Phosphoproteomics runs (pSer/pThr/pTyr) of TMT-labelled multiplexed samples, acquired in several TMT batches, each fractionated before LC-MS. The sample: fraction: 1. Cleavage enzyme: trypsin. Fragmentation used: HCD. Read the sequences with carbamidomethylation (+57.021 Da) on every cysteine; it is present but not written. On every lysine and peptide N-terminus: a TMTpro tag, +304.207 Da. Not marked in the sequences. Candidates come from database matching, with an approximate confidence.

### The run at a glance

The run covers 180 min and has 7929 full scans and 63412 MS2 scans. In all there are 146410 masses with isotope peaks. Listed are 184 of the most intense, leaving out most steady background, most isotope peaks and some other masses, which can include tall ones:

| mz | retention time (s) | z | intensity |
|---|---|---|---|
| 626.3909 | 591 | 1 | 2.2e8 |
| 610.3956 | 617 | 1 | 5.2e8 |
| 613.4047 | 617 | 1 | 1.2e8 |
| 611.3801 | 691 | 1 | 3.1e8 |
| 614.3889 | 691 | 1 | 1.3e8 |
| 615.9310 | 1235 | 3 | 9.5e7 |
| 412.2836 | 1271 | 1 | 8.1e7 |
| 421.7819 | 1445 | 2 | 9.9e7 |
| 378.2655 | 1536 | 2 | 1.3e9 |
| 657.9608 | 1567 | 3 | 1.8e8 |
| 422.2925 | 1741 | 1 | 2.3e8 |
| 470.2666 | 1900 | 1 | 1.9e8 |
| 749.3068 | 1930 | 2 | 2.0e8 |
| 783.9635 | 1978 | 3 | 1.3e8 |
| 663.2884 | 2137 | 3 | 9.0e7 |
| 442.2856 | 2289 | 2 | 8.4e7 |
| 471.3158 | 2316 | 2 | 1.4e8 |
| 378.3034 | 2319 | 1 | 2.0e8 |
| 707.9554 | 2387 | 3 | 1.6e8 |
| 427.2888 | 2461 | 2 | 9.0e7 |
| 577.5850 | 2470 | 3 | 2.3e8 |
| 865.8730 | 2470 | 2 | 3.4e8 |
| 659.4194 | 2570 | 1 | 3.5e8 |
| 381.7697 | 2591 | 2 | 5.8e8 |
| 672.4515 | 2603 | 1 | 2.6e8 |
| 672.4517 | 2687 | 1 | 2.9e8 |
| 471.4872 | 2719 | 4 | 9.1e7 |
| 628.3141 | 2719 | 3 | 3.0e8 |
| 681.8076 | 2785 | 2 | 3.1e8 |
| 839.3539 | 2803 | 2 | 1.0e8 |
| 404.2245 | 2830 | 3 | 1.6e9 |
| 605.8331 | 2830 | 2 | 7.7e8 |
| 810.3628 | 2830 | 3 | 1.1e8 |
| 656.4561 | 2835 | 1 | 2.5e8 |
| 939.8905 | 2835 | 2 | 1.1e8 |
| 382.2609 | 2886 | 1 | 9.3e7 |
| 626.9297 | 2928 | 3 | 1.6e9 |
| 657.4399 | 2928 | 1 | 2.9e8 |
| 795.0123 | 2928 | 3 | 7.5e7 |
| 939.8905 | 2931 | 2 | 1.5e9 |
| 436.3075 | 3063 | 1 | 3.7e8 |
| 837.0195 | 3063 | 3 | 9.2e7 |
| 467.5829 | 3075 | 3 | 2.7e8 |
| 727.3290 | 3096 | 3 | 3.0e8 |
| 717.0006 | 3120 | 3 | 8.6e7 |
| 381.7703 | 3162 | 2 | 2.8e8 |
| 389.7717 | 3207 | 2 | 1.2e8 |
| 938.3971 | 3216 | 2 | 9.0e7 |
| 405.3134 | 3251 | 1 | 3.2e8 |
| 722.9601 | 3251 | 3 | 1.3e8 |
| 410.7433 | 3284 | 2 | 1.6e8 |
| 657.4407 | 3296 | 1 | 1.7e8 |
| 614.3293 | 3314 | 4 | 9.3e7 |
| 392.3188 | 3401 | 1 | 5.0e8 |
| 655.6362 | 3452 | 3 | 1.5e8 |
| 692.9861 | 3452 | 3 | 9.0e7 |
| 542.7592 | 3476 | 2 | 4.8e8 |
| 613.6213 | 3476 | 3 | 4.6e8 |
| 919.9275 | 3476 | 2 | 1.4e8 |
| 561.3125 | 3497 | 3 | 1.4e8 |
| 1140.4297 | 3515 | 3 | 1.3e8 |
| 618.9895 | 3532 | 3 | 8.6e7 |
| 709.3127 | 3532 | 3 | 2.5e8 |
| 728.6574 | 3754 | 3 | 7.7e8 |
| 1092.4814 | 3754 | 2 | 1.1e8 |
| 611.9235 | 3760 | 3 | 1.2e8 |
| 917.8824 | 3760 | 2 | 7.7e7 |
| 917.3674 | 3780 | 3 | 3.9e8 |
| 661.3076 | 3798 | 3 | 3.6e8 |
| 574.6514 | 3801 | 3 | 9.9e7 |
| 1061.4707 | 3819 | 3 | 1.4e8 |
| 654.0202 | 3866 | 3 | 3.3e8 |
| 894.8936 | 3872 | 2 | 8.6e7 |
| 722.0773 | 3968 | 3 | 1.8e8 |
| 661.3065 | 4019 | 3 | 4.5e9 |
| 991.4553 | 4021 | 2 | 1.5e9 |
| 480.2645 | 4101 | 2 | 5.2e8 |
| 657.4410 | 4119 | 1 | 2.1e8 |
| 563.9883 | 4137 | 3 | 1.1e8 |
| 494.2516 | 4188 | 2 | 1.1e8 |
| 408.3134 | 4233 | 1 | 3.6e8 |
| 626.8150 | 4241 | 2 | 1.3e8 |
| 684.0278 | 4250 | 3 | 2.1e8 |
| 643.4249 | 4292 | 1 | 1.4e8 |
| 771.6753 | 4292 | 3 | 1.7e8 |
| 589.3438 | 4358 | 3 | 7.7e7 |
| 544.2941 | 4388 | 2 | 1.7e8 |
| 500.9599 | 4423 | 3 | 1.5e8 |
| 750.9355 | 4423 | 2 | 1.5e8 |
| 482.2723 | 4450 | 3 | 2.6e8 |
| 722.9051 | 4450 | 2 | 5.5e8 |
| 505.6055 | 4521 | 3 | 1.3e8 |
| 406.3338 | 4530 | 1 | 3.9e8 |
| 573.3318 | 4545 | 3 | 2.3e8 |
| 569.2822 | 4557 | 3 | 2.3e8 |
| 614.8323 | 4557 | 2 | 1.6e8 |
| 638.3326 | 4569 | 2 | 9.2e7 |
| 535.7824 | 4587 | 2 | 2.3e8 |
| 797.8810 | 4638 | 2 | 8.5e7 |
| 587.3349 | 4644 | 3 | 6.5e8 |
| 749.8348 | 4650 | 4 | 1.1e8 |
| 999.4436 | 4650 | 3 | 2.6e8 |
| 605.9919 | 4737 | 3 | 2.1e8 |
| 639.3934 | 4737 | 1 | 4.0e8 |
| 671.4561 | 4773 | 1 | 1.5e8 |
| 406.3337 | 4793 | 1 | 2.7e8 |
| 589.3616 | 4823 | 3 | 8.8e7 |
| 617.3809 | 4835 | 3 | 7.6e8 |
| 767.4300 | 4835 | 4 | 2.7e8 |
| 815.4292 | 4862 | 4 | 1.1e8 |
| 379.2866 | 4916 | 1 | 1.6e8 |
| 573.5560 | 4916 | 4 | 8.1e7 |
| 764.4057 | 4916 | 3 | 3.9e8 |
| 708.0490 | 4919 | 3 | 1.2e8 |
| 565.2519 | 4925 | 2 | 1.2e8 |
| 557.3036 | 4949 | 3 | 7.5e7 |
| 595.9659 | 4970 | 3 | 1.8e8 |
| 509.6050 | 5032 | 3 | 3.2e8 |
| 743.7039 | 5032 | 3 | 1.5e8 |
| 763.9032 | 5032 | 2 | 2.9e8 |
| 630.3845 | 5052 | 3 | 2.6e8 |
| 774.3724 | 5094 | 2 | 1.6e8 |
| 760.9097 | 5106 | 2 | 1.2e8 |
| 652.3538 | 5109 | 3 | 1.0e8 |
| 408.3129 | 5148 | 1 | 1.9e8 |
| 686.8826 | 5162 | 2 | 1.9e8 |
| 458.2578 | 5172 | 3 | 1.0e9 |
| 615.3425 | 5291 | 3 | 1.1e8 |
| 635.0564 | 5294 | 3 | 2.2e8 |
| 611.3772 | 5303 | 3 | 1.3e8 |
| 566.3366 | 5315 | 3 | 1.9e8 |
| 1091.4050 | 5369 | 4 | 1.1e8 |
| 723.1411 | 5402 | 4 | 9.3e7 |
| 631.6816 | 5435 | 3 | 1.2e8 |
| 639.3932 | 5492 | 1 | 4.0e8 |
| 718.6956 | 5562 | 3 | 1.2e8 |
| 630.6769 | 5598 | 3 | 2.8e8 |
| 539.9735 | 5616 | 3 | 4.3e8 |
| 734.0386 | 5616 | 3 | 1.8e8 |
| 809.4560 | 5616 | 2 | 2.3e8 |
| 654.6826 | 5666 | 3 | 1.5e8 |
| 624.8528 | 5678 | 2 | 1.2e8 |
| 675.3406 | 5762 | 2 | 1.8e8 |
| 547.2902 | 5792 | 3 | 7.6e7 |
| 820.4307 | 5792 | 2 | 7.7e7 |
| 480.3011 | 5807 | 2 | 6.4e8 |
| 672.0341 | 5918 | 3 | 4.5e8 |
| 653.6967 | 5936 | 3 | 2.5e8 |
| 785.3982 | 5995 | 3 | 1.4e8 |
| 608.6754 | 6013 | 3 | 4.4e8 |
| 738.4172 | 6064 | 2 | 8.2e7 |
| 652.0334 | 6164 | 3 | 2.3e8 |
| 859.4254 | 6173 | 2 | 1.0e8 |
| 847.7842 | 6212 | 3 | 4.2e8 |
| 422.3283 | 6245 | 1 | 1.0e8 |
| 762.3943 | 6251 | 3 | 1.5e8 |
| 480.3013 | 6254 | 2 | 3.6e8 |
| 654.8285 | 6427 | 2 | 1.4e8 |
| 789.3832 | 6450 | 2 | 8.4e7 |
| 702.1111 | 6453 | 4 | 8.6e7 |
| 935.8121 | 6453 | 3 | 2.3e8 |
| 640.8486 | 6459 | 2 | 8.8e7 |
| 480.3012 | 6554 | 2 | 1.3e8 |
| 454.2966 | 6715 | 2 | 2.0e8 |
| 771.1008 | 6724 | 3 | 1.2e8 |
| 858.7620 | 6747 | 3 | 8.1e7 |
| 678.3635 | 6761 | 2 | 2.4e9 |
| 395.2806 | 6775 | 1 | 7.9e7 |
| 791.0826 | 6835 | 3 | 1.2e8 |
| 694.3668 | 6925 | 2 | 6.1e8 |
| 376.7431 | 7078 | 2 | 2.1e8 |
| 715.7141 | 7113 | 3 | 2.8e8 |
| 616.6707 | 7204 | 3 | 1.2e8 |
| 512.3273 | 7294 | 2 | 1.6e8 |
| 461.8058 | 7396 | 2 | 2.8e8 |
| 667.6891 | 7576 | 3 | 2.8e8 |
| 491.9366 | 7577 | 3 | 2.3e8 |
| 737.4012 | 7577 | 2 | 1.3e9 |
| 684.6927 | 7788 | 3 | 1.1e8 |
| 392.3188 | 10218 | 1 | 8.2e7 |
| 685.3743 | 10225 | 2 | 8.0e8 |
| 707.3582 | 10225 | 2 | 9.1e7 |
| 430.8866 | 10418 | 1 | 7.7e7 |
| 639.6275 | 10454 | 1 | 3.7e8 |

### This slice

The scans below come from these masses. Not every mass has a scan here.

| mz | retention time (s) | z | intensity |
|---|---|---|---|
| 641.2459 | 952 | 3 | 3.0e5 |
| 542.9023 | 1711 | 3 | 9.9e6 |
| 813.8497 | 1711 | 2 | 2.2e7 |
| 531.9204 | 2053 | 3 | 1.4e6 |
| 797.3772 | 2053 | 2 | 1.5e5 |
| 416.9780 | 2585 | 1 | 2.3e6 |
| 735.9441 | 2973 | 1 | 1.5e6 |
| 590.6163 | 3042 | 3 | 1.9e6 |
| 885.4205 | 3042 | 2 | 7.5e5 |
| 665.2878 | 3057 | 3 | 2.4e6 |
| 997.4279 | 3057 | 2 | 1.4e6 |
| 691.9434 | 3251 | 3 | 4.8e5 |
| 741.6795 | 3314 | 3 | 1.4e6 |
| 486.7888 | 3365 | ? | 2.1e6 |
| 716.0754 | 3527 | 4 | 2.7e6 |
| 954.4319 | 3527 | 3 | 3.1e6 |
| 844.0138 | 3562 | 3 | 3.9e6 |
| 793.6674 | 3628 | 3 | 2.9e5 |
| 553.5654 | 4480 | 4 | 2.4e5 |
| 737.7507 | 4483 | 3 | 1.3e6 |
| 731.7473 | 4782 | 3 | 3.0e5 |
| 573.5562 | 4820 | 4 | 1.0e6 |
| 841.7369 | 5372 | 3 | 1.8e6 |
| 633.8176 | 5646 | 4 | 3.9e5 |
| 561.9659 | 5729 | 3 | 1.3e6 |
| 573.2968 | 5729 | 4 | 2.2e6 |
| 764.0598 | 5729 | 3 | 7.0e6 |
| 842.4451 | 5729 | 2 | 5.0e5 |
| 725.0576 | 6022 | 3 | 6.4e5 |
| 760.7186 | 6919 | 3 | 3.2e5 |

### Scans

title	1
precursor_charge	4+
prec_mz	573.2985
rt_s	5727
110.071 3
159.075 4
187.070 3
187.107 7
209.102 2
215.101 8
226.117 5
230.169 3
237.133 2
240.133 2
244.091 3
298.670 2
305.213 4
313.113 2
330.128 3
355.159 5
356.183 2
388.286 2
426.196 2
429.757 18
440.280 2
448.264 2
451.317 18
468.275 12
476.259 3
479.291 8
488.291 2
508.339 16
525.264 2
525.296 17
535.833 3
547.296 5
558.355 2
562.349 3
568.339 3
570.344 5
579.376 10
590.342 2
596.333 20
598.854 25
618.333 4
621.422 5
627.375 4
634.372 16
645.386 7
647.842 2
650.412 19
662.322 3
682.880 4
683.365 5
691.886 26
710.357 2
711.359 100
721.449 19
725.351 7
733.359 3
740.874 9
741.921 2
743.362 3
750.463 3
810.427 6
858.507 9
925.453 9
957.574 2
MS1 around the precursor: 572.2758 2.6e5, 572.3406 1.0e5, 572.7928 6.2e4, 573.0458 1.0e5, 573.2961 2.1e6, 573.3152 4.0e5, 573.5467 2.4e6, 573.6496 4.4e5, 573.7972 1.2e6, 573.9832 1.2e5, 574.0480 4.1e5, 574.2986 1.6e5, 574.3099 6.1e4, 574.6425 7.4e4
What each peak is: b4 = 711.359; y11-H3PO4²⁺ = 691.886; y9-H3PO4²⁺ = 598.854; b3 = 596.333; y3 = 650.412; y4 = 721.449; y1 = 451.317; y5²⁺ = 429.757; b2 = 525.296; y10-H3PO4²⁺ = 634.372; b1 = 468.275; y2 = 579.376; b6 = 925.453; y5 = 858.507; y11²⁺ = 740.874; DV internal = 215.101; y6²⁺ = 479.291; DV-CO internal = 187.107; b5 = 810.427; y10²⁺ = 683.365; y8-H3PO4²⁺ = 570.344; AD-CO internal = 159.075; cleaved tag = 305.213; AD internal = 187.070; a3 = 568.339; DVD internal = 330.128; imm H = 110.071; GAD internal = 244.091; y2-NH3 = 562.349; y7²⁺ = 535.833; HA internal = 209.102; y9²⁺ = 647.842; VH internal = 237.133; y6 = 957.574; a1 = 440.280
Plausible peptides:
1. YGADVDAGS[Phospho]IVHAAQK - 99%

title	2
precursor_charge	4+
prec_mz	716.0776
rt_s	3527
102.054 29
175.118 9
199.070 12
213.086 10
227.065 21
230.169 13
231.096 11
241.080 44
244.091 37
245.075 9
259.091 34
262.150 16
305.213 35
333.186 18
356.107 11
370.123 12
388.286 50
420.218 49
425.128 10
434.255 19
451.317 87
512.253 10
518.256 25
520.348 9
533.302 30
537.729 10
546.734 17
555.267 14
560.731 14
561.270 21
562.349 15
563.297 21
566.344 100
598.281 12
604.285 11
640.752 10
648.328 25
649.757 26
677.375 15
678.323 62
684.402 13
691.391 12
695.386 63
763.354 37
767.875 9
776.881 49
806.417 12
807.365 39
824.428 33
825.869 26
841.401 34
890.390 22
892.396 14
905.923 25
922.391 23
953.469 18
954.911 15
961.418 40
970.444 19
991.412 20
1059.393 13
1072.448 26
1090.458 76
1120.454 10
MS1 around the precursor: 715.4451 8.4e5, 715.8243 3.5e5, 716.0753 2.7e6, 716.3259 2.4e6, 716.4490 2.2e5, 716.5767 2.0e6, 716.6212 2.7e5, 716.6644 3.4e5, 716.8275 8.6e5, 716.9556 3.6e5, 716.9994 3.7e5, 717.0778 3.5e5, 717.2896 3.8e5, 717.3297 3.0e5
What each peak is: y2 = 566.344; y1 = 451.317; y3 = 695.386; b3 = 678.323; b8-H3PO4²⁺ = 776.881; EE-H2O internal = 241.080; b4 = 807.365; cleaved tag = 305.213; b9-H3PO4²⁺ = 841.401; EE internal = 259.091; y4 = 824.428; imm E = 102.054; b8²⁺ = 825.869; b10-H3PO4²⁺ = 905.923; b5 = 922.391; b9²⁺ = 890.390; b2 = 563.297; ED-H2O internal = 227.065; b6-H3PO4 = 991.412; y10²⁺ = 970.444; b1 = 434.255; y5 = 953.469; EK internal = 562.349; b10²⁺ = 954.911; y3-H2O = 677.375; y4-H2O = 806.417; EKE internal = 691.391; EE-CO internal = 231.096; b7-H3PO4 = 1120.454; ED internal = 245.075
Plausible peptides:
1. EEDEDS[Phospho]EKEEEEEDK - 98%

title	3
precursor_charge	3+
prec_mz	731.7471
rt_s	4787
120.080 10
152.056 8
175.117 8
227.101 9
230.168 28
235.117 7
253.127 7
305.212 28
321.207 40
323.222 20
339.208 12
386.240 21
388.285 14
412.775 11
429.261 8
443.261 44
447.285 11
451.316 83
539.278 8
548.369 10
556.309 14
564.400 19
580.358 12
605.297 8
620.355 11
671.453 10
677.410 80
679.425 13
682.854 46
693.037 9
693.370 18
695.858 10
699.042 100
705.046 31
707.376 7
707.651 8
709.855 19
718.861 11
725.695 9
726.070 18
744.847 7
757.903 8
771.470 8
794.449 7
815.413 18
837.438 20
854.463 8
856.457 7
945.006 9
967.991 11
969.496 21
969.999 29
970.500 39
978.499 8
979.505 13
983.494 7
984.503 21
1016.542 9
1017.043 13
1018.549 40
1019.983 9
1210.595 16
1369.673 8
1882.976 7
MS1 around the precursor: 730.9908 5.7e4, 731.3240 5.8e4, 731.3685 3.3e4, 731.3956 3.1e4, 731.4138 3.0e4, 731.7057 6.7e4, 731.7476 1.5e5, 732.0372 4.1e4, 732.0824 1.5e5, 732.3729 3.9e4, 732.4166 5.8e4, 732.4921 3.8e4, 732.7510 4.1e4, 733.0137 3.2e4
What each peak is: y1 = 451.316; cleaved tag = 305.212; y2 = 564.400; prec-NH3³⁺ = 726.070; b10²⁺ = 815.413; y3 = 679.425; b3²⁺ = 447.285; b2²⁺ = 412.775; imm F = 120.080; y10 = 1369.673; b9²⁺ = 757.903; y4 = 794.449
Plausible peptides:
1. KSS[Dehydrated]FSNSADDIK - 75%
2. KSSFS[Dehydrated]NSADDIK - 5%
3. KSSFSNS[Dehydrated]ADDIK - 5%
These differ only in where the modification sits.

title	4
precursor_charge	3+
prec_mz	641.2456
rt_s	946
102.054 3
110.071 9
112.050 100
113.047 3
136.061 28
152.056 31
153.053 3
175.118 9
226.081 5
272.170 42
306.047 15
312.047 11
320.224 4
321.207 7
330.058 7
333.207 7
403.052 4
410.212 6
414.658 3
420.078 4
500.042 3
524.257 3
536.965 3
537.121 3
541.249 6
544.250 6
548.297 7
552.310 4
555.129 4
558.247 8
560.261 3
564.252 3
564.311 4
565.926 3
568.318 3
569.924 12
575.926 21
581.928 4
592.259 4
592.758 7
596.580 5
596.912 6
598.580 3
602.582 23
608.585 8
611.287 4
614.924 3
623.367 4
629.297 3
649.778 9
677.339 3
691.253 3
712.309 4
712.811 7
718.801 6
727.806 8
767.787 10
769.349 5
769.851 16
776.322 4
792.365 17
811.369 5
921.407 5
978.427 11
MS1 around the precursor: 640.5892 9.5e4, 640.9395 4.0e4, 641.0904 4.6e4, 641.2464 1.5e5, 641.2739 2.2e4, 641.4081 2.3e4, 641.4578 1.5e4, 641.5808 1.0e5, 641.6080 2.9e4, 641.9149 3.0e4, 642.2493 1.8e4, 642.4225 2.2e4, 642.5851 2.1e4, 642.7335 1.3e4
What each peak is: y2 = 272.170; b4 = 792.365; b6 = 978.427; imm H = 110.071; y1 = 175.118; b9-H3PO4²⁺ = 649.778; prec-H3PO4³⁺ = 608.585; b7²⁺ = 558.247; b2 = 548.297; b8-H3PO4²⁺ = 592.758; b5 = 921.407; b3 = 677.339; imm E = 102.054
Plausible peptides:
1. NEEDEGHS[Phospho]NSS[Phospho]PR - 90%
2. NEEDEGHSNS[Phospho]S[Phospho]PR - 5%
These differ only in where the modification sits.

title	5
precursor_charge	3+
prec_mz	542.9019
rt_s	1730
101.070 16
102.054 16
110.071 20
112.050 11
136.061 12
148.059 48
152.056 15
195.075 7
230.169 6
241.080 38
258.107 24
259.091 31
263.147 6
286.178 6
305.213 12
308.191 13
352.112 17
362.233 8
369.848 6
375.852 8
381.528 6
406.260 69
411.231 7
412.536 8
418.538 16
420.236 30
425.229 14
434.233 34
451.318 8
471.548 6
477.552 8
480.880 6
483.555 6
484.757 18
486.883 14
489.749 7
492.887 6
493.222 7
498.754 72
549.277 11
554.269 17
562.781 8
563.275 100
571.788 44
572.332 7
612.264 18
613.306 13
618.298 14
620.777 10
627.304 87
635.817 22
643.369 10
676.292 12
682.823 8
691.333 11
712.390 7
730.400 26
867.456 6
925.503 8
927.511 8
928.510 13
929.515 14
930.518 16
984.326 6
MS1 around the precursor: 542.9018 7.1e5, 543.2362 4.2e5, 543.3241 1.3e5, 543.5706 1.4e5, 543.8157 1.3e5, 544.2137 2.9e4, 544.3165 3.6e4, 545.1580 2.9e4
What each peak is: b8-H3PO4²⁺ = 563.275; b9-H3PO4²⁺ = 627.304; b7-H3PO4²⁺ = 498.754; b1 = 406.260; y1 = 148.059; b6-H3PO4²⁺ = 434.233; y2-NH3 = 259.091; b5-H3PO4 = 730.400; y2-H2O = 258.107; imm H = 110.071; b8²⁺ = 612.264; imm E = 102.054; imm Q = 101.070; cleaved tag = 305.213; b9²⁺ = 676.292; b10-H3PO4²⁺ = 691.333; b4-H2O = 643.369; b3-H2O = 572.332; b6-H3PO4 = 867.456
Plausible peptides:
1. TPSAS[Phospho]HEEQQE - 50%
2. TPS[Phospho]ASHEEQQE - 45%
These differ only in where the modification sits.

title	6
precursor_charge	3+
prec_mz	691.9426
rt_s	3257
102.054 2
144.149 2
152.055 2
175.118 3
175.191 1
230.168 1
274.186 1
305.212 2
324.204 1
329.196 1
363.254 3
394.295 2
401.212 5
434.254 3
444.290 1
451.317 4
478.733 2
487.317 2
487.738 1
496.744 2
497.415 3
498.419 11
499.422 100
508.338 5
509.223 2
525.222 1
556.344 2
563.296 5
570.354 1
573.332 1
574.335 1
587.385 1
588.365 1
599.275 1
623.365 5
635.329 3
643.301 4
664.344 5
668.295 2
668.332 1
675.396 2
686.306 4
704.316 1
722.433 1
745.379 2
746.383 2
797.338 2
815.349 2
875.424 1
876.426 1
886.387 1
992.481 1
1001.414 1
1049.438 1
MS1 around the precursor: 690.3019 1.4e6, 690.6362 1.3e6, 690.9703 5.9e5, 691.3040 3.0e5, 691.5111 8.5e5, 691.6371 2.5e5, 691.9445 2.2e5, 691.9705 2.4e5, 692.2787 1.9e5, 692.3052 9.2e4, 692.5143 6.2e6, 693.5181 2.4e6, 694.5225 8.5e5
What each peak is: y3 = 401.212; y6-H3PO4 = 686.306; y1 = 175.118; cleaved tag = 305.212; y7-H3PO4 = 815.349; b2-H3PO4 = 487.317; imm E = 102.054; b4-H3PO4 = 675.396; b3-H2O = 668.332; b3-H3PO4 = 588.365; y5-H3PO4 = 599.275; y9-H3PO4 = 1001.414; y8-H3PO4 = 886.387; b7-H3PO4 = 992.481
Plausible peptides:
1. S[Phospho]LTSSDDAESS[Phospho]EPER - 45%
2. S[Phospho]LTSSDDAES[Phospho]SEPER - 10%
These differ only in where the modification sits.

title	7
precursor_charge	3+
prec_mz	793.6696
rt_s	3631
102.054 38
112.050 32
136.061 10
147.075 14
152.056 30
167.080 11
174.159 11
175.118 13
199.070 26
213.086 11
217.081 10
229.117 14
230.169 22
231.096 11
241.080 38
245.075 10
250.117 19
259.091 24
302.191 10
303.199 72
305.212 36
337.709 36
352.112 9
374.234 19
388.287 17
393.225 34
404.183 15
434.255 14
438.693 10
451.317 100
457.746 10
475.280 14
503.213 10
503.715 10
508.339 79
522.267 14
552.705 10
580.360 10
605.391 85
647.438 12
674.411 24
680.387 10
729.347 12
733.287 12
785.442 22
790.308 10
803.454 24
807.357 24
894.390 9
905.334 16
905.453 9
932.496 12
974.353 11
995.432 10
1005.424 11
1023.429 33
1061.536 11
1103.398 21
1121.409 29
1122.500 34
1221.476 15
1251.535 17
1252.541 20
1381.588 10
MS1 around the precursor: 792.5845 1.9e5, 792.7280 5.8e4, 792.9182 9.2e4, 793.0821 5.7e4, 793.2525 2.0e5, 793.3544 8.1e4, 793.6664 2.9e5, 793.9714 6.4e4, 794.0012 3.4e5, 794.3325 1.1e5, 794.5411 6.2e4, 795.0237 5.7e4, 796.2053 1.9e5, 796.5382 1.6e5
What each peak is: y1 = 451.317; y3 = 605.391; y2 = 508.339; y3²⁺ = 303.199; imm E = 102.054; EE-H2O internal = 241.080; cleaved tag = 305.212; y4-H3PO4²⁺ = 337.709; b8-H3PO4 = 1122.500; b7-H3PO4 = 1023.429; b7 = 1121.409; SE-H2O internal = 199.070; b5-H3PO4 = 807.357; EE internal = 259.091; y4-H3PO4 = 674.411; y5-H3PO4 = 803.454; b7-H2O = 1103.398; b9-H3PO4 isotope = 1252.541; b9-H3PO4 = 1251.535; b5 = 905.334; b2-H3PO4 = 475.280; EV internal = 229.117; y6-H3PO4 = 932.496; b3 = 733.287; EE-CO internal = 231.096; b6-H2O = 974.353; y7-H3PO4 = 1061.536; SE internal = 217.081; b4 = 790.308; b6-H3PO4 = 894.390
Plausible peptides:
1. S[Phospho]TCGDSEVEEES[Phospho]PGK - 95%
2. ST[Phospho]CGDSEVEEES[Phospho]PGK - 5%
These differ only in where the modification sits.

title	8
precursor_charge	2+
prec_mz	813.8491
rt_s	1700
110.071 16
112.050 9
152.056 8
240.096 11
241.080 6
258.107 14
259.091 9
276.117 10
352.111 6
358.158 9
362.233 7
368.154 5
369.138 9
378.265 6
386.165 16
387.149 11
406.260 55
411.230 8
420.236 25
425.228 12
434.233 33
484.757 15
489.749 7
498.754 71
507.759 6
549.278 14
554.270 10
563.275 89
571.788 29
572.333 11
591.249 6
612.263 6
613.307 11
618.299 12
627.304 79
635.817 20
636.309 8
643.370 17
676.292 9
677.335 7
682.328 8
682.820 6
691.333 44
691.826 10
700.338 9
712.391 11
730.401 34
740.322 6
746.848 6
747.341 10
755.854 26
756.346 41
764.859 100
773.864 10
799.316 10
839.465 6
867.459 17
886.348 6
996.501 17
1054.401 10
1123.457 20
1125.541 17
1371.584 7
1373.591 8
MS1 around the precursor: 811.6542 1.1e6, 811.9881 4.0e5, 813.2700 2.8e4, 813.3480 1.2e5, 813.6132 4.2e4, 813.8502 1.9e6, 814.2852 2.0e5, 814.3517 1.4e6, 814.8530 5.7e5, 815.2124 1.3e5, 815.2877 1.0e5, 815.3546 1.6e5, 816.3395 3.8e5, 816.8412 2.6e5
What each peak is: prec-H3PO4²⁺ = 764.859; b8-H3PO4²⁺ = 563.275; b9-H3PO4²⁺ = 627.304; b7-H3PO4²⁺ = 498.754; b1 = 406.260; b10-H3PO4²⁺ = 691.333; b5-H3PO4 = 730.401; b6-H3PO4²⁺ = 434.233; y10-H3PO4 = 1123.457; b6-H3PO4 = 867.459; b8-H3PO4 = 1125.541; b7-H3PO4 = 996.501; b4-H3PO4 = 643.370; imm H = 110.071; y3-H2O = 386.165; y2-H2O = 258.107; b3-H3PO4 = 572.333; y3-NH3 = 387.149; y6 = 799.316; y2 = 276.117; y2-NH3 = 259.091; b9²⁺ = 676.292; b8²⁺ = 612.263; y7 = 886.348; a1 = 378.265; b10²⁺ = 740.322
Plausible peptides:
1. TPS[Phospho]ASHEEQQE - 95%

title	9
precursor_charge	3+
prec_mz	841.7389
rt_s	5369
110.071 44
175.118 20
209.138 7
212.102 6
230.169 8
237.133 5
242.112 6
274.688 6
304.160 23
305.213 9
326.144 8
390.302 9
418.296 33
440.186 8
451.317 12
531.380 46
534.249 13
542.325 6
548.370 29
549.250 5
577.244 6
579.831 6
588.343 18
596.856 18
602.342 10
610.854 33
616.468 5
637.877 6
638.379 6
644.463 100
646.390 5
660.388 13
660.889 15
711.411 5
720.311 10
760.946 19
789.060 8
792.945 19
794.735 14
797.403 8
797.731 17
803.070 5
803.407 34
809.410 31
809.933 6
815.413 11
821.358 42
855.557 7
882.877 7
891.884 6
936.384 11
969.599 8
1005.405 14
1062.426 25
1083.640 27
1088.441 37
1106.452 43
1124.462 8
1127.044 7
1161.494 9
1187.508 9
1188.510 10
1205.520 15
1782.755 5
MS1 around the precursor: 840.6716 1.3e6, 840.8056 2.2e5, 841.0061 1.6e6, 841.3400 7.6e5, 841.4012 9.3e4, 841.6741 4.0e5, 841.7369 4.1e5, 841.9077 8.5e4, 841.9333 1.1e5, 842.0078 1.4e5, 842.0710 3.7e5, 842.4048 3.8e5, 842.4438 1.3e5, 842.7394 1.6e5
What each peak is: b3 = 644.463; b2 = 531.380; imm H = 110.071; y10-H3PO4 = 1106.452; y7 = 821.358; b1 = 418.296; b8²⁺ = 610.854; b7 = 1083.640; y2 = 304.160; y1 = 175.118; y11-H3PO4 = 1205.520; b9²⁺ isotope = 660.889; y9-H3PO4 = 1005.405; b9²⁺ = 660.388; y4 = 534.249; y8 = 936.384; b8-NH3²⁺ = 602.342; y6 = 720.311; cleaved tag = 305.213; a1 = 390.302; PNNN internal = 440.186; b6 = 969.599; PNN internal = 326.144; HV-CO internal = 209.138; b5 = 855.557; PNNNH internal = 577.244; PN internal = 212.102; HV internal = 237.133; a3 = 616.468
Plausible peptides:
1. ILLPNNNHVTS[Phospho]DTGETEER - 95%

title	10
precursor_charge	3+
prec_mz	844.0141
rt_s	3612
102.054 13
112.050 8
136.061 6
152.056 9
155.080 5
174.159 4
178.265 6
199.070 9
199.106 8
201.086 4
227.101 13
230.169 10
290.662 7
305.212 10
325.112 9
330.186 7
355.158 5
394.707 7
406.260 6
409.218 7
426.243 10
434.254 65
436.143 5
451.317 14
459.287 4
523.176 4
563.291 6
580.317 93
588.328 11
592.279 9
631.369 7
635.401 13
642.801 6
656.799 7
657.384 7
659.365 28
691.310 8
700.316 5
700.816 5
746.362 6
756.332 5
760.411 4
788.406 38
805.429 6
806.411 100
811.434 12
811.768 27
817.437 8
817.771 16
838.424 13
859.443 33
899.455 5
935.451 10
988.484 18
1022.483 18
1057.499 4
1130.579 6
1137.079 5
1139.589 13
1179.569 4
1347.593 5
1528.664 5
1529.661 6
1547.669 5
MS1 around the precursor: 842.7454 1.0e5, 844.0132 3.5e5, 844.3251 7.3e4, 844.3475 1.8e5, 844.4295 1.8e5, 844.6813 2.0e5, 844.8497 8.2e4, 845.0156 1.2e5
What each peak is: y8 = 806.411; y6 = 580.317; b1 = 434.254; b5 = 788.406; b6 = 859.443; b4 = 659.365; b7 = 988.484; y10 = 1022.483; EP internal = 227.101; imm E = 102.054; b3 = 588.328; y9 = 935.451; cleaved tag = 305.212; y4 = 426.243; EP-CO internal = 199.106; y8-H2O²⁺ = 394.707; y6²⁺ = 290.662; y4-NH3 = 409.218; a4 = 631.369; y6-NH3 = 563.291; a1 = 406.260; PGAE internal = 355.158; PG internal = 155.080; b8-H3PO4 = 1057.499; a5 = 760.411; AE internal = 201.086
Plausible peptides:
1. EPGAEAES[Phospho]GS[Phospho]ESEPEPGPGPR - 90%

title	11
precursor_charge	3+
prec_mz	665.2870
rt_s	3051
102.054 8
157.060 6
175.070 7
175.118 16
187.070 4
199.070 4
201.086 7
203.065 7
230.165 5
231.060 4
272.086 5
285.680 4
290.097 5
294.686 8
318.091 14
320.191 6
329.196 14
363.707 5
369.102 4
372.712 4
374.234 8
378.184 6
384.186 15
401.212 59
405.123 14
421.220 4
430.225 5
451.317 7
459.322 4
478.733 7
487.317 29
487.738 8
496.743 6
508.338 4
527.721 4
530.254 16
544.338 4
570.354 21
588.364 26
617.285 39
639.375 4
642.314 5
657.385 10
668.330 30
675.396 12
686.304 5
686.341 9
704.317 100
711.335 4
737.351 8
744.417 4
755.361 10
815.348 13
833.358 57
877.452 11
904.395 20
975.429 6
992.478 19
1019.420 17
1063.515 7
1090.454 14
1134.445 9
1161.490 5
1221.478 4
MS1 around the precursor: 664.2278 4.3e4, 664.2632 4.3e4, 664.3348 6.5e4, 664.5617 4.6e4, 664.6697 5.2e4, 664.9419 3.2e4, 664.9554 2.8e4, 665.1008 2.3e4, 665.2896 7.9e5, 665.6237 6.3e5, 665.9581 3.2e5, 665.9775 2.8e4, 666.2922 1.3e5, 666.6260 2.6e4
What each peak is: y6 = 704.317; y3 = 401.212; y7 = 833.358; y5 = 617.285; b3-H2O = 668.330; b2-H3PO4 = 487.317; b3-H3PO4 = 588.364; y8 = 904.395; b7-H3PO4 = 992.478; y9 = 1019.420; y4 = 530.254; y1 = 175.118; y3-NH3 = 384.186; b7 = 1090.454; SDD internal = 318.091; SSDD internal = 405.123; y7-H2O = 815.348; b4-H3PO4 = 675.396; b6-H3PO4 = 877.452; b4-H2O = 755.361; b3 = 686.341; y10 = 1134.445; imm E = 102.054; b8-H3PO4 = 1063.515; SD internal = 203.065; AE internal = 201.086; SS internal = 175.070; b6 = 975.429; SS-H2O internal = 157.060; SSD internal = 290.097; b8 = 1161.490; SSD-H2O internal = 272.086; y6-H2O = 686.304; y11 = 1221.478; DA internal = 187.070; DD internal = 231.060
Plausible peptides:
1. S[Phospho]LTSSDDAESSEPER - 99%

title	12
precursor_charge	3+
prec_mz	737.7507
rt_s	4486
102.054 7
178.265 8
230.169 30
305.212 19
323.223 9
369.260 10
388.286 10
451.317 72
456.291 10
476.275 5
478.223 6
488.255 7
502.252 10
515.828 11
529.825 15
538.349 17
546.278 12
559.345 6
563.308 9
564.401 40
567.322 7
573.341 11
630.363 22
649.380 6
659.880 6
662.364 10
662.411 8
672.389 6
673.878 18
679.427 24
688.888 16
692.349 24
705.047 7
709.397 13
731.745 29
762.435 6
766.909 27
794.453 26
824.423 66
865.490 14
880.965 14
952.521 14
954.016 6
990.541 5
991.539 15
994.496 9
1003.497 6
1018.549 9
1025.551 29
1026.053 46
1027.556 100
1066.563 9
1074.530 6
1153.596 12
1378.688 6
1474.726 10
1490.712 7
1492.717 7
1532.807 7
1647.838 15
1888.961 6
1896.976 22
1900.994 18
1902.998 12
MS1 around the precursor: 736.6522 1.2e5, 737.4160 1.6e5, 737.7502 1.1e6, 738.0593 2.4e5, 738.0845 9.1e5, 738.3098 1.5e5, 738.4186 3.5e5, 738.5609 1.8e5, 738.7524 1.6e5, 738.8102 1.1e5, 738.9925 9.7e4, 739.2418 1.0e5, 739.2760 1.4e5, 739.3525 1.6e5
What each peak is: y1 = 451.317; b10²⁺ = 824.423; y2 = 564.401; prec-H2O³⁺ = 731.745; b9²⁺ = 766.909; y4 = 794.453; y3 = 679.427; b6²⁺ = 630.363; cleaved tag = 305.212; b7²⁺ = 673.878; b4²⁺ = 529.825; b10 = 1647.838; y5 = 865.490; y6 = 952.521; b11²⁺ = 880.965; b8²⁺ = 709.397; y8 = 1153.596; b5²⁺ = 573.341; b3²⁺ = 456.291; y11 = 1474.726; b1²⁺ = 369.260; y7 = 1066.563; b9 = 1532.807
Plausible peptides:
1. KSSFSNSADDIK - 99%

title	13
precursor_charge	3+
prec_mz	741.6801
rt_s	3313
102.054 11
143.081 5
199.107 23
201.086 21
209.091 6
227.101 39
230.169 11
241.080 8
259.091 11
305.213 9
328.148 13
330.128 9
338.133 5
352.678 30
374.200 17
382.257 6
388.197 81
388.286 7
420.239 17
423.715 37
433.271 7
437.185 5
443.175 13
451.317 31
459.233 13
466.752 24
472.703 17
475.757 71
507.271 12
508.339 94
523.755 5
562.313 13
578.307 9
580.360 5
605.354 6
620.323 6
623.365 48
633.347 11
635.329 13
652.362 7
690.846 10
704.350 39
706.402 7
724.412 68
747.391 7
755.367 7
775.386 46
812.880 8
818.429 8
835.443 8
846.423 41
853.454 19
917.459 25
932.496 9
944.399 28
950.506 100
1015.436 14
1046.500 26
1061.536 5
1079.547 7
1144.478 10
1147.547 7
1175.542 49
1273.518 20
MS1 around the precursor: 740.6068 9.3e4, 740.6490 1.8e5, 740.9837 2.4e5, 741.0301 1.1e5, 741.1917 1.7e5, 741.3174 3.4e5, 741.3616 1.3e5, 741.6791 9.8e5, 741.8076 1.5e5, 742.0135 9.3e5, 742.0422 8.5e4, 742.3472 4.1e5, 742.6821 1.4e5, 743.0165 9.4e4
What each peak is: y6 = 950.506; y2 = 508.339; y6²⁺ = 475.757; y4 = 724.412; b9-H3PO4 = 1175.542; y3 = 623.365; b5-H3PO4 = 775.386; b6-H3PO4 = 846.423; b4-H3PO4 = 704.350; EP internal = 227.101; y1 = 451.317; b6 = 944.399; b8-H3PO4 = 1046.500; b7-H3PO4 = 917.459; y6-H2O²⁺ = 466.752; EP-CO internal = 199.107; AE internal = 201.086; b9 = 1273.518; y5 = 853.454; b1 = 420.239; b7 = 1015.436; PET internal = 328.148; PETD internal = 443.175; b3 = 635.329; b2 = 507.271; EE internal = 259.091; imm E = 102.054; b8 = 1144.478; AEE internal = 330.128; cleaved tag = 305.213; y6-H2O = 932.496; y5-H2O = 835.443; EE-H2O internal = 241.080; y7 = 1079.547; y4-H2O = 706.402; EP-H2O internal = 209.091; y3-H2O = 605.354; y7-H2O = 1061.536; AA internal = 143.081
Plausible peptides:
1. DSQS[Phospho]AAAEEPETDGK - 99%

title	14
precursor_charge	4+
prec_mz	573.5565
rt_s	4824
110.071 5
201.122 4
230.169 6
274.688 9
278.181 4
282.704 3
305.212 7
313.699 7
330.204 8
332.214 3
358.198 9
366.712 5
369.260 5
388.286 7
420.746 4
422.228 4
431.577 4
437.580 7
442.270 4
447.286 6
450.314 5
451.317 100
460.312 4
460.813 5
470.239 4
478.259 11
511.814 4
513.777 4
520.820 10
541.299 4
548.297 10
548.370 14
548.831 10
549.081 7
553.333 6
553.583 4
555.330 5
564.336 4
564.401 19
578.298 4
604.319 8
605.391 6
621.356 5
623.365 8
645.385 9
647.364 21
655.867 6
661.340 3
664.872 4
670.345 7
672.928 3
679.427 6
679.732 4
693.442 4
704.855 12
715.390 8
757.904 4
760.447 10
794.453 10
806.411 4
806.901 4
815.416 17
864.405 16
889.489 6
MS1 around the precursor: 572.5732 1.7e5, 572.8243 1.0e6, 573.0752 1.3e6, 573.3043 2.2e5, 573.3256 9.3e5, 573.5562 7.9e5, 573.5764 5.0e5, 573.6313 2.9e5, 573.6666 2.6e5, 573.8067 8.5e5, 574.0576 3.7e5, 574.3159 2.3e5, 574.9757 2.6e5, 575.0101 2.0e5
Against scan 12, this peptide measures about 79.97 Da heavier. The peaks in common include scan 12's b1²⁺, y1, y2, y3 and y4. Moved by the same mass, divided by the ion's charge: that scan's b6²⁺ to 670.345, b10²⁺ to 864.405.
What each peak is: y1 = 451.317; y2 = 564.401; b10-H3PO4²⁺ = 815.416; b10²⁺ = 864.405; b7-H2O²⁺ = 704.855; b4-H3PO4²⁺ = 520.820; y4 = 794.453; b5-H2O²⁺ = 604.319; b6²⁺ = 670.345; cleaved tag = 305.212; y3 = 679.427; b3-H3PO4²⁺ = 447.286; b6-H3PO4²⁺ = 621.356; b1²⁺ = 369.260; b5-H3PO4²⁺ = 564.336; b7-H3PO4²⁺ = 664.872; b9-H3PO4²⁺ = 757.904; y2²⁺ = 282.704; b6-H2O²⁺ = 661.340
Plausible peptides:
1. KSS[Phospho]FSNSADDIK - 65%
2. KS[Phospho]SFSNSADDIK - 35%
These differ only in where the modification sits.

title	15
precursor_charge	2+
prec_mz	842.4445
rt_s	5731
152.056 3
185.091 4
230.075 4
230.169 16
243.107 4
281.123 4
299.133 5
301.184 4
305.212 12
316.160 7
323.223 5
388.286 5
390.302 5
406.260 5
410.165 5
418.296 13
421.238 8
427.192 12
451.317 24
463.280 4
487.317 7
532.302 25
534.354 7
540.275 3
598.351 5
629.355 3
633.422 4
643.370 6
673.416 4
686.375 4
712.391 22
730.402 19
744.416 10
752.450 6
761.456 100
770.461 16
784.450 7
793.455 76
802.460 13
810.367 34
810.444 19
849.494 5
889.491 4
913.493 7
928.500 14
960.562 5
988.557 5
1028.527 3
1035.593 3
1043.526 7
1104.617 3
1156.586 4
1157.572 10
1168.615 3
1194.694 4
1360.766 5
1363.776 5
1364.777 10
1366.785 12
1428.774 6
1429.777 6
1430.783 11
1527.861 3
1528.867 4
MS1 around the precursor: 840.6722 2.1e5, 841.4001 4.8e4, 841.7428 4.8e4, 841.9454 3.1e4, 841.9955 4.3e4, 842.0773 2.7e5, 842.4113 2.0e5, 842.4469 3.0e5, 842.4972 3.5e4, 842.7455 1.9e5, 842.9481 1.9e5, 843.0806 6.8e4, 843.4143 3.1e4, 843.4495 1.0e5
What each peak is: prec-H3PO4²⁺ = 793.455; y1 = 451.317; prec-CH4SO²⁺ = 810.444; b1 = 418.296; cleaved tag = 305.212; y2-CH4SO = 534.354; b2-H3PO4 = 487.317; y5 = 913.493; a1 = 390.302; y5-CH4SO = 849.494; b7-H3PO4 = 988.557; y2 = 598.351; b6-H3PO4 = 889.491; y3-CH4SO = 633.422; b4-H3PO4 = 673.416; y8-H3PO4 = 1168.615
Plausible peptides:
1. IS[Phospho]SVSEVM[Oxidation]K - 70%
2. ISS[Phospho]VSEVM[Oxidation]K - 20%
These differ only in where the modification sits.

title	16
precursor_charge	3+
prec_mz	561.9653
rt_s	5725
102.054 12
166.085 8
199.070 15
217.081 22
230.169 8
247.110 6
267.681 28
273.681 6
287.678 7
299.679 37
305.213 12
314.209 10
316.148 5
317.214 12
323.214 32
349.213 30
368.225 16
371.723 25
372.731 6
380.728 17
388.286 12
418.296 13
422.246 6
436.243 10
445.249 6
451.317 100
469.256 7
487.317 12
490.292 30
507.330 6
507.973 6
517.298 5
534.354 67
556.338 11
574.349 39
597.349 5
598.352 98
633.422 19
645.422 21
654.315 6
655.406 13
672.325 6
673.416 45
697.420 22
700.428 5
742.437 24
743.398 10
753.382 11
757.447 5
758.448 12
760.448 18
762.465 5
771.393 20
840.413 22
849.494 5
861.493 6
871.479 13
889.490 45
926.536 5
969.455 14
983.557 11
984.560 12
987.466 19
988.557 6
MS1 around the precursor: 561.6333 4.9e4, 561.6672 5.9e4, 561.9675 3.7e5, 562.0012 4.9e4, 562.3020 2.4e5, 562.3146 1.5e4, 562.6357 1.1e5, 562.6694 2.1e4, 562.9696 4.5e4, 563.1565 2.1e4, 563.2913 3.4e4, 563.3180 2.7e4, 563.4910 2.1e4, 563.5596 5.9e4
What each peak is: y1 = 451.317; y2 = 598.352; y2-CH4SO = 534.354; b6-H3PO4 = 889.490; b4-H3PO4 = 673.416; b3-H3PO4 = 574.349; y2²⁺ = 299.679; y3²⁺ = 349.213; y2-CH4SO²⁺ = 267.681; b5-H2O = 840.413; y3 = 697.420; SE internal = 217.081; b4 = 771.393; y3-CH4SO = 633.422; b6 = 987.466; b5-H3PO4 = 760.448; SE-H2O internal = 199.070; b6-H2O = 969.455; b1 = 418.296; imm E = 102.054; y3-CH4SO²⁺ = 317.214; b2-H3PO4 = 487.317; cleaved tag = 305.213; b4-H2O = 753.382; a4 = 743.398; b3-H2O = 654.315; b3 = 672.325; b7-H3PO4 = 988.557; VM[Oxidation] internal = 247.110; VSE internal = 316.148; y5-CH4SO = 849.494; y4-CH4SO = 762.465
Plausible peptides:
1. IS[Phospho]SVSEVM[Oxidation]K - 95%

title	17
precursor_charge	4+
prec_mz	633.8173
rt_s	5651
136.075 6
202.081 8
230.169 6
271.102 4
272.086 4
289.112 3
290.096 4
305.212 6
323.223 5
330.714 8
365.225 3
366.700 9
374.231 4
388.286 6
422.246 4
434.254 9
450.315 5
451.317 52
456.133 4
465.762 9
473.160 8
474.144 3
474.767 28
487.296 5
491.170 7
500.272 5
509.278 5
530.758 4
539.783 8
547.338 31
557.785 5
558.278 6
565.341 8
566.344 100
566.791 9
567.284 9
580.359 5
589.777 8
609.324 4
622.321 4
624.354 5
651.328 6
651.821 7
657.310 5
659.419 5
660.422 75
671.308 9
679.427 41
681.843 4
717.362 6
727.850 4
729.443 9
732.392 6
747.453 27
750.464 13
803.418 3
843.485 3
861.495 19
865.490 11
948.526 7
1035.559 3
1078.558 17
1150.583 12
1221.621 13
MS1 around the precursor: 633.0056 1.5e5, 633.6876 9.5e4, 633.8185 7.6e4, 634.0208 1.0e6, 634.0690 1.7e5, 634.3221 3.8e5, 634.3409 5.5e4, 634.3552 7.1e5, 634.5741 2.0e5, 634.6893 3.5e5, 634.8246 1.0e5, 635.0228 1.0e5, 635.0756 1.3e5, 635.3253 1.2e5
What each peak is: y9 = 1078.558; b9²⁺ = 671.308; b4-H3PO4²⁺ = 366.700; y9²⁺ = 539.783; b8²⁺ = 589.777; b4-H3PO4 = 732.392; cleaved tag = 305.212; imm Y = 136.075; y4 = 487.296; y5 = 624.354; b10²⁺ = 727.850; prec-H3PO4⁴⁺ = 609.324; b9-H3PO4²⁺ = 622.321; y14²⁺ = 803.418
Plausible peptides:
1. DRSS[Phospho]PPPGYIPDELHQIAR - 75%
2. DRS[Phospho]SPPPGYIPDELHQIAR - 15%
These differ only in where the modification sits.

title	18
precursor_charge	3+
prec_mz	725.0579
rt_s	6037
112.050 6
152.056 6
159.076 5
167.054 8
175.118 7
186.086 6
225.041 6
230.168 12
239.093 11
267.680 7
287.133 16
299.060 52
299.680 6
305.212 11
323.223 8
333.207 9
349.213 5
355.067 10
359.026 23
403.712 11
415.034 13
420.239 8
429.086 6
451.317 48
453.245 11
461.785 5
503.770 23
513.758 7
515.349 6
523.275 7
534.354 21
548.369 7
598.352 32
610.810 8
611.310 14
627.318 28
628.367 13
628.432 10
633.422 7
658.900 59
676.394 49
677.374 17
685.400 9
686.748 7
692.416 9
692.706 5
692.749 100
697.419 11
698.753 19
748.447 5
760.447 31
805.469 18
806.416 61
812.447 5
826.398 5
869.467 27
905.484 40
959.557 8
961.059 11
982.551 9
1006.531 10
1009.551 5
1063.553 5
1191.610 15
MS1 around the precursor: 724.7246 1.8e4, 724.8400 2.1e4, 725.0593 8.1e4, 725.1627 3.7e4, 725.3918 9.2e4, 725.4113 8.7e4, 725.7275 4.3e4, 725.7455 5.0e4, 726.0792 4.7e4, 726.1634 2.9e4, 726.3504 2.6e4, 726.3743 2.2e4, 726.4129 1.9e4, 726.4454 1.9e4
What each peak is: b5 = 806.416; y1 = 451.317; b6 = 905.484; y2 = 598.352; y5 = 869.467; y2-CH4SO = 534.354; y5-CH4SO = 805.469; b4 = 677.374; TGQ internal = 287.133; b9 = 1191.610; y3 = 697.419; cleaved tag = 305.212; b7 = 1006.531; y6 = 982.551; b1 = 420.239; y2-CH4SO²⁺ = 267.680; y3-CH4SO = 633.422; y2²⁺ = 299.680; y3²⁺ = 349.213; y4 = 812.447; b8 = 1063.553; y4-CH4SO = 748.447
Plausible peptides:
1. DGSLEVTGQLGDVM[Oxidation]K - 99%

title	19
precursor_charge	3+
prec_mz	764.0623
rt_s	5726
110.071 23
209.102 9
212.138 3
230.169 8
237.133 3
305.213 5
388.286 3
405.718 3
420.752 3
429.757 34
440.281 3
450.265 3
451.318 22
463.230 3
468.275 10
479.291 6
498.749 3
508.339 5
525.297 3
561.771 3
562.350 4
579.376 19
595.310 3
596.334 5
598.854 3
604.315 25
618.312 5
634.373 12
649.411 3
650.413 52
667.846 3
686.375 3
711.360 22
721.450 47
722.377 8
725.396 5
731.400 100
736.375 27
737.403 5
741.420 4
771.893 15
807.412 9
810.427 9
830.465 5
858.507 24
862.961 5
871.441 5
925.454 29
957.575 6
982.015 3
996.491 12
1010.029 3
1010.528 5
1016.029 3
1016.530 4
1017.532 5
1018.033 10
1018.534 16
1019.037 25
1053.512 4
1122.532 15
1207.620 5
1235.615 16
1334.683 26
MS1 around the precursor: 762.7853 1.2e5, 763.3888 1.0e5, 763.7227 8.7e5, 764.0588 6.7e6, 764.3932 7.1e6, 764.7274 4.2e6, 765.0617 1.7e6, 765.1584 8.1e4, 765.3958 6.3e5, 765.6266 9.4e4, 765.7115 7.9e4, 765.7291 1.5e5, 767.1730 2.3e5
The same neutral mass as scan 1, in a different charge state and at about the same time. The peaks in common include that scan's y1, y2, y3, y4, y5, y5²⁺, y6 and y6²⁺.
What each peak is: prec-H3PO4³⁺ = 731.400; y3 = 650.413; y4 = 721.450; y5²⁺ = 429.757; b6 = 925.454; b12-H3PO4²⁺ = 736.375; b11-H3PO4 = 1334.683; y5 = 858.507; imm H = 110.071; y1 = 451.318; b4 = 711.360; y2 = 579.376; b10-H3PO4 = 1235.615; b13-H3PO4²⁺ = 771.893; b9-H3PO4 = 1122.532; y10-H3PO4²⁺ = 634.373; b7 = 996.491; b1 = 468.275; HA internal = 209.102; b5 = 810.427; b14-H3PO4²⁺ = 807.412; y6 = 957.575; y6²⁺ = 479.291; cleaved tag = 305.213; b15-H3PO4²⁺ = 871.441; b3 = 596.334; y15-H3PO4²⁺ = 862.961; y2-NH3 = 562.350; b8 = 1053.512; y12-H3PO4²⁺ = 741.420; VH internal = 237.133; a1 = 440.281; b2 = 525.297; y9-H3PO4²⁺ = 598.854
Plausible peptides:
1. YGADVDAGS[Phospho]IVHAAQK - 99%

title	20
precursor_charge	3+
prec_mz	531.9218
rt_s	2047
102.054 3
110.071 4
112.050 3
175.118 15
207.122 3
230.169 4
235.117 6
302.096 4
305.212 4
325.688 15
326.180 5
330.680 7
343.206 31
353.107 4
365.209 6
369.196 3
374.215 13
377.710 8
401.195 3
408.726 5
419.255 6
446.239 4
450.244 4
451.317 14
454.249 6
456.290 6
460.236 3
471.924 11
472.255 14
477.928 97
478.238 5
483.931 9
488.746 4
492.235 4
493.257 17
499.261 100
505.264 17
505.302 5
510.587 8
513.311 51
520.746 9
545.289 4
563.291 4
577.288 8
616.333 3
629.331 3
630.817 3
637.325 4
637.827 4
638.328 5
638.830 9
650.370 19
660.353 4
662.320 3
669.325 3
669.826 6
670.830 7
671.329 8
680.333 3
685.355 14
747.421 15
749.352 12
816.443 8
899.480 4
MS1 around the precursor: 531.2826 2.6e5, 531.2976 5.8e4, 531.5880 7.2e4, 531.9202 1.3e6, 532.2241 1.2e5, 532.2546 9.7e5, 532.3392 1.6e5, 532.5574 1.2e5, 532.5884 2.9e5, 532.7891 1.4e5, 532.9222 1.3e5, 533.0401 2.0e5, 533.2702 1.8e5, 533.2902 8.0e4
What each peak is: prec-H3PO4³⁺ = 499.261; y5 = 513.311; y3 = 343.206; y6 = 650.370; y7 = 747.421; y1 = 175.118; y6²⁺ = 325.688; y7²⁺ = 374.215; b4-H3PO4 = 749.352; b7-H3PO4²⁺ = 520.746; b8-H3PO4²⁺ = 577.288; prec-CH4SO³⁺ = 510.587; y8-H3PO4 = 816.443; y4 = 456.290; b1 = 419.255; PH internal = 235.117; a2 = 505.302; y3-NH3 = 326.180; y8-H3PO4²⁺ = 408.726; imm H = 110.071; cleaved tag = 305.212; b6-H3PO4²⁺ = 492.235; b3-H2O = 662.320; PH-CO internal = 207.122; b3 = 680.333; b3-CH4SO = 616.333
Plausible peptides:
1. NNM[Oxidation]S[Phospho]PHGIPAR - 99%

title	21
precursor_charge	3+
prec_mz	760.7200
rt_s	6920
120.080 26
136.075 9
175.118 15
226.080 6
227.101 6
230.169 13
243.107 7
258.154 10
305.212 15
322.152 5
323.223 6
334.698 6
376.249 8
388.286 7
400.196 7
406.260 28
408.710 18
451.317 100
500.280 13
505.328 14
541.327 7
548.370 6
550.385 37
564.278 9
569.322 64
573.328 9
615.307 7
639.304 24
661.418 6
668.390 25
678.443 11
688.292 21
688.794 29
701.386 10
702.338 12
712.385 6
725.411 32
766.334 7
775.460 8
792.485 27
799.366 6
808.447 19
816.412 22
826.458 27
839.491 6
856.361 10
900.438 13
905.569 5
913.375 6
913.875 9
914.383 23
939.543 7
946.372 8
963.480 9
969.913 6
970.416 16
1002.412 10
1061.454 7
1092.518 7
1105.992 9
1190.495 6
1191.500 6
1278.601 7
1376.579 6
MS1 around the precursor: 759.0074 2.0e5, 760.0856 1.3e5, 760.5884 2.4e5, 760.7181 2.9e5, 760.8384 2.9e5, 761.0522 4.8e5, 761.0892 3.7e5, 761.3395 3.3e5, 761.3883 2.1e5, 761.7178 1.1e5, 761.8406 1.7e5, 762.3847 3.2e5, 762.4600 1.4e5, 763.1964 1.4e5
What each peak is: y1 = 451.317; y2 = 550.385; y4 = 792.485; imm F = 120.080; b5 = 914.383; b5-H3PO4 = 816.412; cleaved tag = 305.212; y3 = 678.443; b4-H3PO4 = 701.386; b3-H3PO4 = 573.328; b6-H3PO4 = 963.480; y4-NH3 = 775.460; b1 = 376.249; b7-H3PO4 = 1092.518; b6 = 1061.454; b7 isotope = 1191.500; y3-NH3 = 661.418; b7 = 1190.495; b4 = 799.366; y5 = 905.569
Plausible peptides:
1. AS[Phospho]QQDFENALNQVK - 95%

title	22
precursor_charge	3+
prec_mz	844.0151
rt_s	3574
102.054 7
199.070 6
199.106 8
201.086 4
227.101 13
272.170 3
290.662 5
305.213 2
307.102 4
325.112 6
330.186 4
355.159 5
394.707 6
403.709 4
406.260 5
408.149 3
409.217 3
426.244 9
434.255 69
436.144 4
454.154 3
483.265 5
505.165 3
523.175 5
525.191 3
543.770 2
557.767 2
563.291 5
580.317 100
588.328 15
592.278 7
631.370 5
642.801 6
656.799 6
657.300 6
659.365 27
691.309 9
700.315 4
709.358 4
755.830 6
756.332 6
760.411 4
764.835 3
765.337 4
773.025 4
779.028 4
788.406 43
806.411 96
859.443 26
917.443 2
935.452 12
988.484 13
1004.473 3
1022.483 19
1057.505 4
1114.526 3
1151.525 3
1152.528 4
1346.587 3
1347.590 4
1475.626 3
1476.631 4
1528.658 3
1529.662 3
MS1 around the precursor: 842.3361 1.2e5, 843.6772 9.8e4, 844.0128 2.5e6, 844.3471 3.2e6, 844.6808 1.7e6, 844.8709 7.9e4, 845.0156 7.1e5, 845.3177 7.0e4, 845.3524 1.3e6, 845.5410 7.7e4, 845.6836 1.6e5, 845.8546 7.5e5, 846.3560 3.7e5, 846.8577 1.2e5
The same precursor as scan 10. Recurring here: scan 10's b6, b7, y4, y6, y6²⁺, y8, y9 and y10.
What each peak is: y6 = 580.317; y8 = 806.411; b1 = 434.255; b5 = 788.406; b4 = 659.365; b6 = 859.443; y10 = 1022.483; b3 = 588.328; b7 = 988.484; EP internal = 227.101; y9 = 935.452; y4 = 426.244; EP-CO internal = 199.106; imm E = 102.054; y8-H2O²⁺ = 394.707; y6-NH3 = 563.291; y6²⁺ = 290.662; a4 = 631.370; y5 = 483.265; PGAE internal = 355.159; a1 = 406.260; b8-H3PO4 = 1057.505; y7 = 709.358; a5 = 760.411; AE internal = 201.086; y11 isotope = 1152.528; y8²⁺ = 403.709; y2 = 272.170; y11 = 1151.525; y4-NH3 = 409.217; b9-H3PO4 = 1114.526; y10-H2O = 1004.473; cleaved tag = 305.213; y9-H2O = 917.443
Plausible peptides:
1. EPGAEAES[Phospho]GS[Phospho]ESEPEPGPGPR - 98%

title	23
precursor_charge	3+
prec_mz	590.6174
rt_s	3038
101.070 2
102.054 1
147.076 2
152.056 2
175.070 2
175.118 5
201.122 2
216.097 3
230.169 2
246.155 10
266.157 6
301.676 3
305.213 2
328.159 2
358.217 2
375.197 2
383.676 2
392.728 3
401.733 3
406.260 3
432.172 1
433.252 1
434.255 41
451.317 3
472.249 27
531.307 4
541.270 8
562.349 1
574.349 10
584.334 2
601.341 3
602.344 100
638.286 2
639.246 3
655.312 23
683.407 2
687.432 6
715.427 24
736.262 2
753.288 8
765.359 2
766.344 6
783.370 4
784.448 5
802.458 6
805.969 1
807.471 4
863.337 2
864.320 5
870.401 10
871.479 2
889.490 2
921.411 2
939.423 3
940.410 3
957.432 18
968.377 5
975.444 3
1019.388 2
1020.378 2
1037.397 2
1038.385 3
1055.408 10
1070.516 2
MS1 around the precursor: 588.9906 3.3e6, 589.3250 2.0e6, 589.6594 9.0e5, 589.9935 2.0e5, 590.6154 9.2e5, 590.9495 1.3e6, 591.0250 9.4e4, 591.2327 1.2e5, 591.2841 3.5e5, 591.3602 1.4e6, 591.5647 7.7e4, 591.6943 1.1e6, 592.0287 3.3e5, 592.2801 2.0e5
What each peak is: b3 = 602.344; b1 = 434.255; y4 = 472.249; b4 = 715.427; y6-H3PO4 = 655.312; y9-H3PO4 = 957.432; y9 = 1055.408; a3 = 574.349; y2 = 246.155; y8-H3PO4 = 870.401; y5-H3PO4 = 541.270; y6 = 753.288; b5 = 802.458; a4 = 687.432; y1 = 175.118; y7-NH3 = 864.320; y8 = 968.377; b5-H2O = 784.448; b2 = 531.307; y7-H3PO4 = 783.370; y5 = 639.246; SQ internal = 216.097; y9-NH3 = 1038.385; a1 = 406.260; cleaved tag = 305.213; b6-H2O = 871.479; SS internal = 175.070; imm Q = 101.070; SS-CO internal = 147.076; y3 = 375.197; y9-H2O = 1037.397; y10-H3PO4 = 1070.516; y6-H3PO4²⁺ = 328.159; IS internal = 201.122; b6 = 889.490; b3-H2O = 584.334; y7-H2O = 863.337; y6-NH3 = 736.262; imm E = 102.054; y7-H2O²⁺ = 432.172
Plausible peptides:
1. EPAISSQNS[Phospho]PEAR - 99%

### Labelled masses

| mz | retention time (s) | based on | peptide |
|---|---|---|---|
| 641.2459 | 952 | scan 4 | NEEDEGHS[Phospho]NSS[Phospho]PR (site uncertain) |
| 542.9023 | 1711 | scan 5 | TPSAS[Phospho]HEEQQE (site uncertain) |
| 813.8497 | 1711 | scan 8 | TPS[Phospho]ASHEEQQE |
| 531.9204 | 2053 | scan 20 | NNM[Oxidation]S[Phospho]PHGIPAR |
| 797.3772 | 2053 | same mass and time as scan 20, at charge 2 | NNM[Oxidation]S[Phospho]PHGIPAR |
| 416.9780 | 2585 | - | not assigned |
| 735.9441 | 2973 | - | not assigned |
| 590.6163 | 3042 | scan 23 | EPAISSQNS[Phospho]PEAR |
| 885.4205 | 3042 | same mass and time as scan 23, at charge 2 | EPAISSQNS[Phospho]PEAR |
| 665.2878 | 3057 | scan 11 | S[Phospho]LTSSDDAESSEPER |
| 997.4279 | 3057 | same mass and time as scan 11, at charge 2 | S[Phospho]LTSSDDAESSEPER |
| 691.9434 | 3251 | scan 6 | S[Phospho]LTSSDDAESS[Phospho]EPER (only a guess) |
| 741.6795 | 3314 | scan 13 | DSQS[Phospho]AAAEEPETDGK |
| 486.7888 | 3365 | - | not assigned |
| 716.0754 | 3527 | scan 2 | EEDEDS[Phospho]EKEEEEEDK |
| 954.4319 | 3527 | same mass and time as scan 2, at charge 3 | EEDEDS[Phospho]EKEEEEEDK |
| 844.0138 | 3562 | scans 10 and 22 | EPGAEAES[Phospho]GS[Phospho]ESEPEPGPGPR |
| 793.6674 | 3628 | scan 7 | S[Phospho]TCGDSEVEEES[Phospho]PGK (site uncertain) |
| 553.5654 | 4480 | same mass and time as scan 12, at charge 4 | KSSFSNSADDIK |
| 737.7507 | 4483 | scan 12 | KSSFSNSADDIK |
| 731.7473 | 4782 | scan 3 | KSS[Dehydrated]FSNSADDIK (site uncertain) |
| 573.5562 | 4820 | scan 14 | KSS[Phospho]FSNSADDIK (site uncertain) |
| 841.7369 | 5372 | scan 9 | ILLPNNNHVTS[Phospho]DTGETEER |
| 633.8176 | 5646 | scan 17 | DRSS[Phospho]PPPGYIPDELHQIAR (site uncertain) |
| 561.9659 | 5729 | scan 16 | IS[Phospho]SVSEVM[Oxidation]K |
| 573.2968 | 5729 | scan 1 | YGADVDAGS[Phospho]IVHAAQK |
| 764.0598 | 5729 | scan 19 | YGADVDAGS[Phospho]IVHAAQK |
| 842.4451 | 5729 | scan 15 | IS[Phospho]SVSEVM[Oxidation]K (site uncertain) |
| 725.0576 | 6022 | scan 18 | DGSLEVTGQLGDVM[Oxidation]K |
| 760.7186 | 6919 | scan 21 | AS[Phospho]QQDFENALNQVK |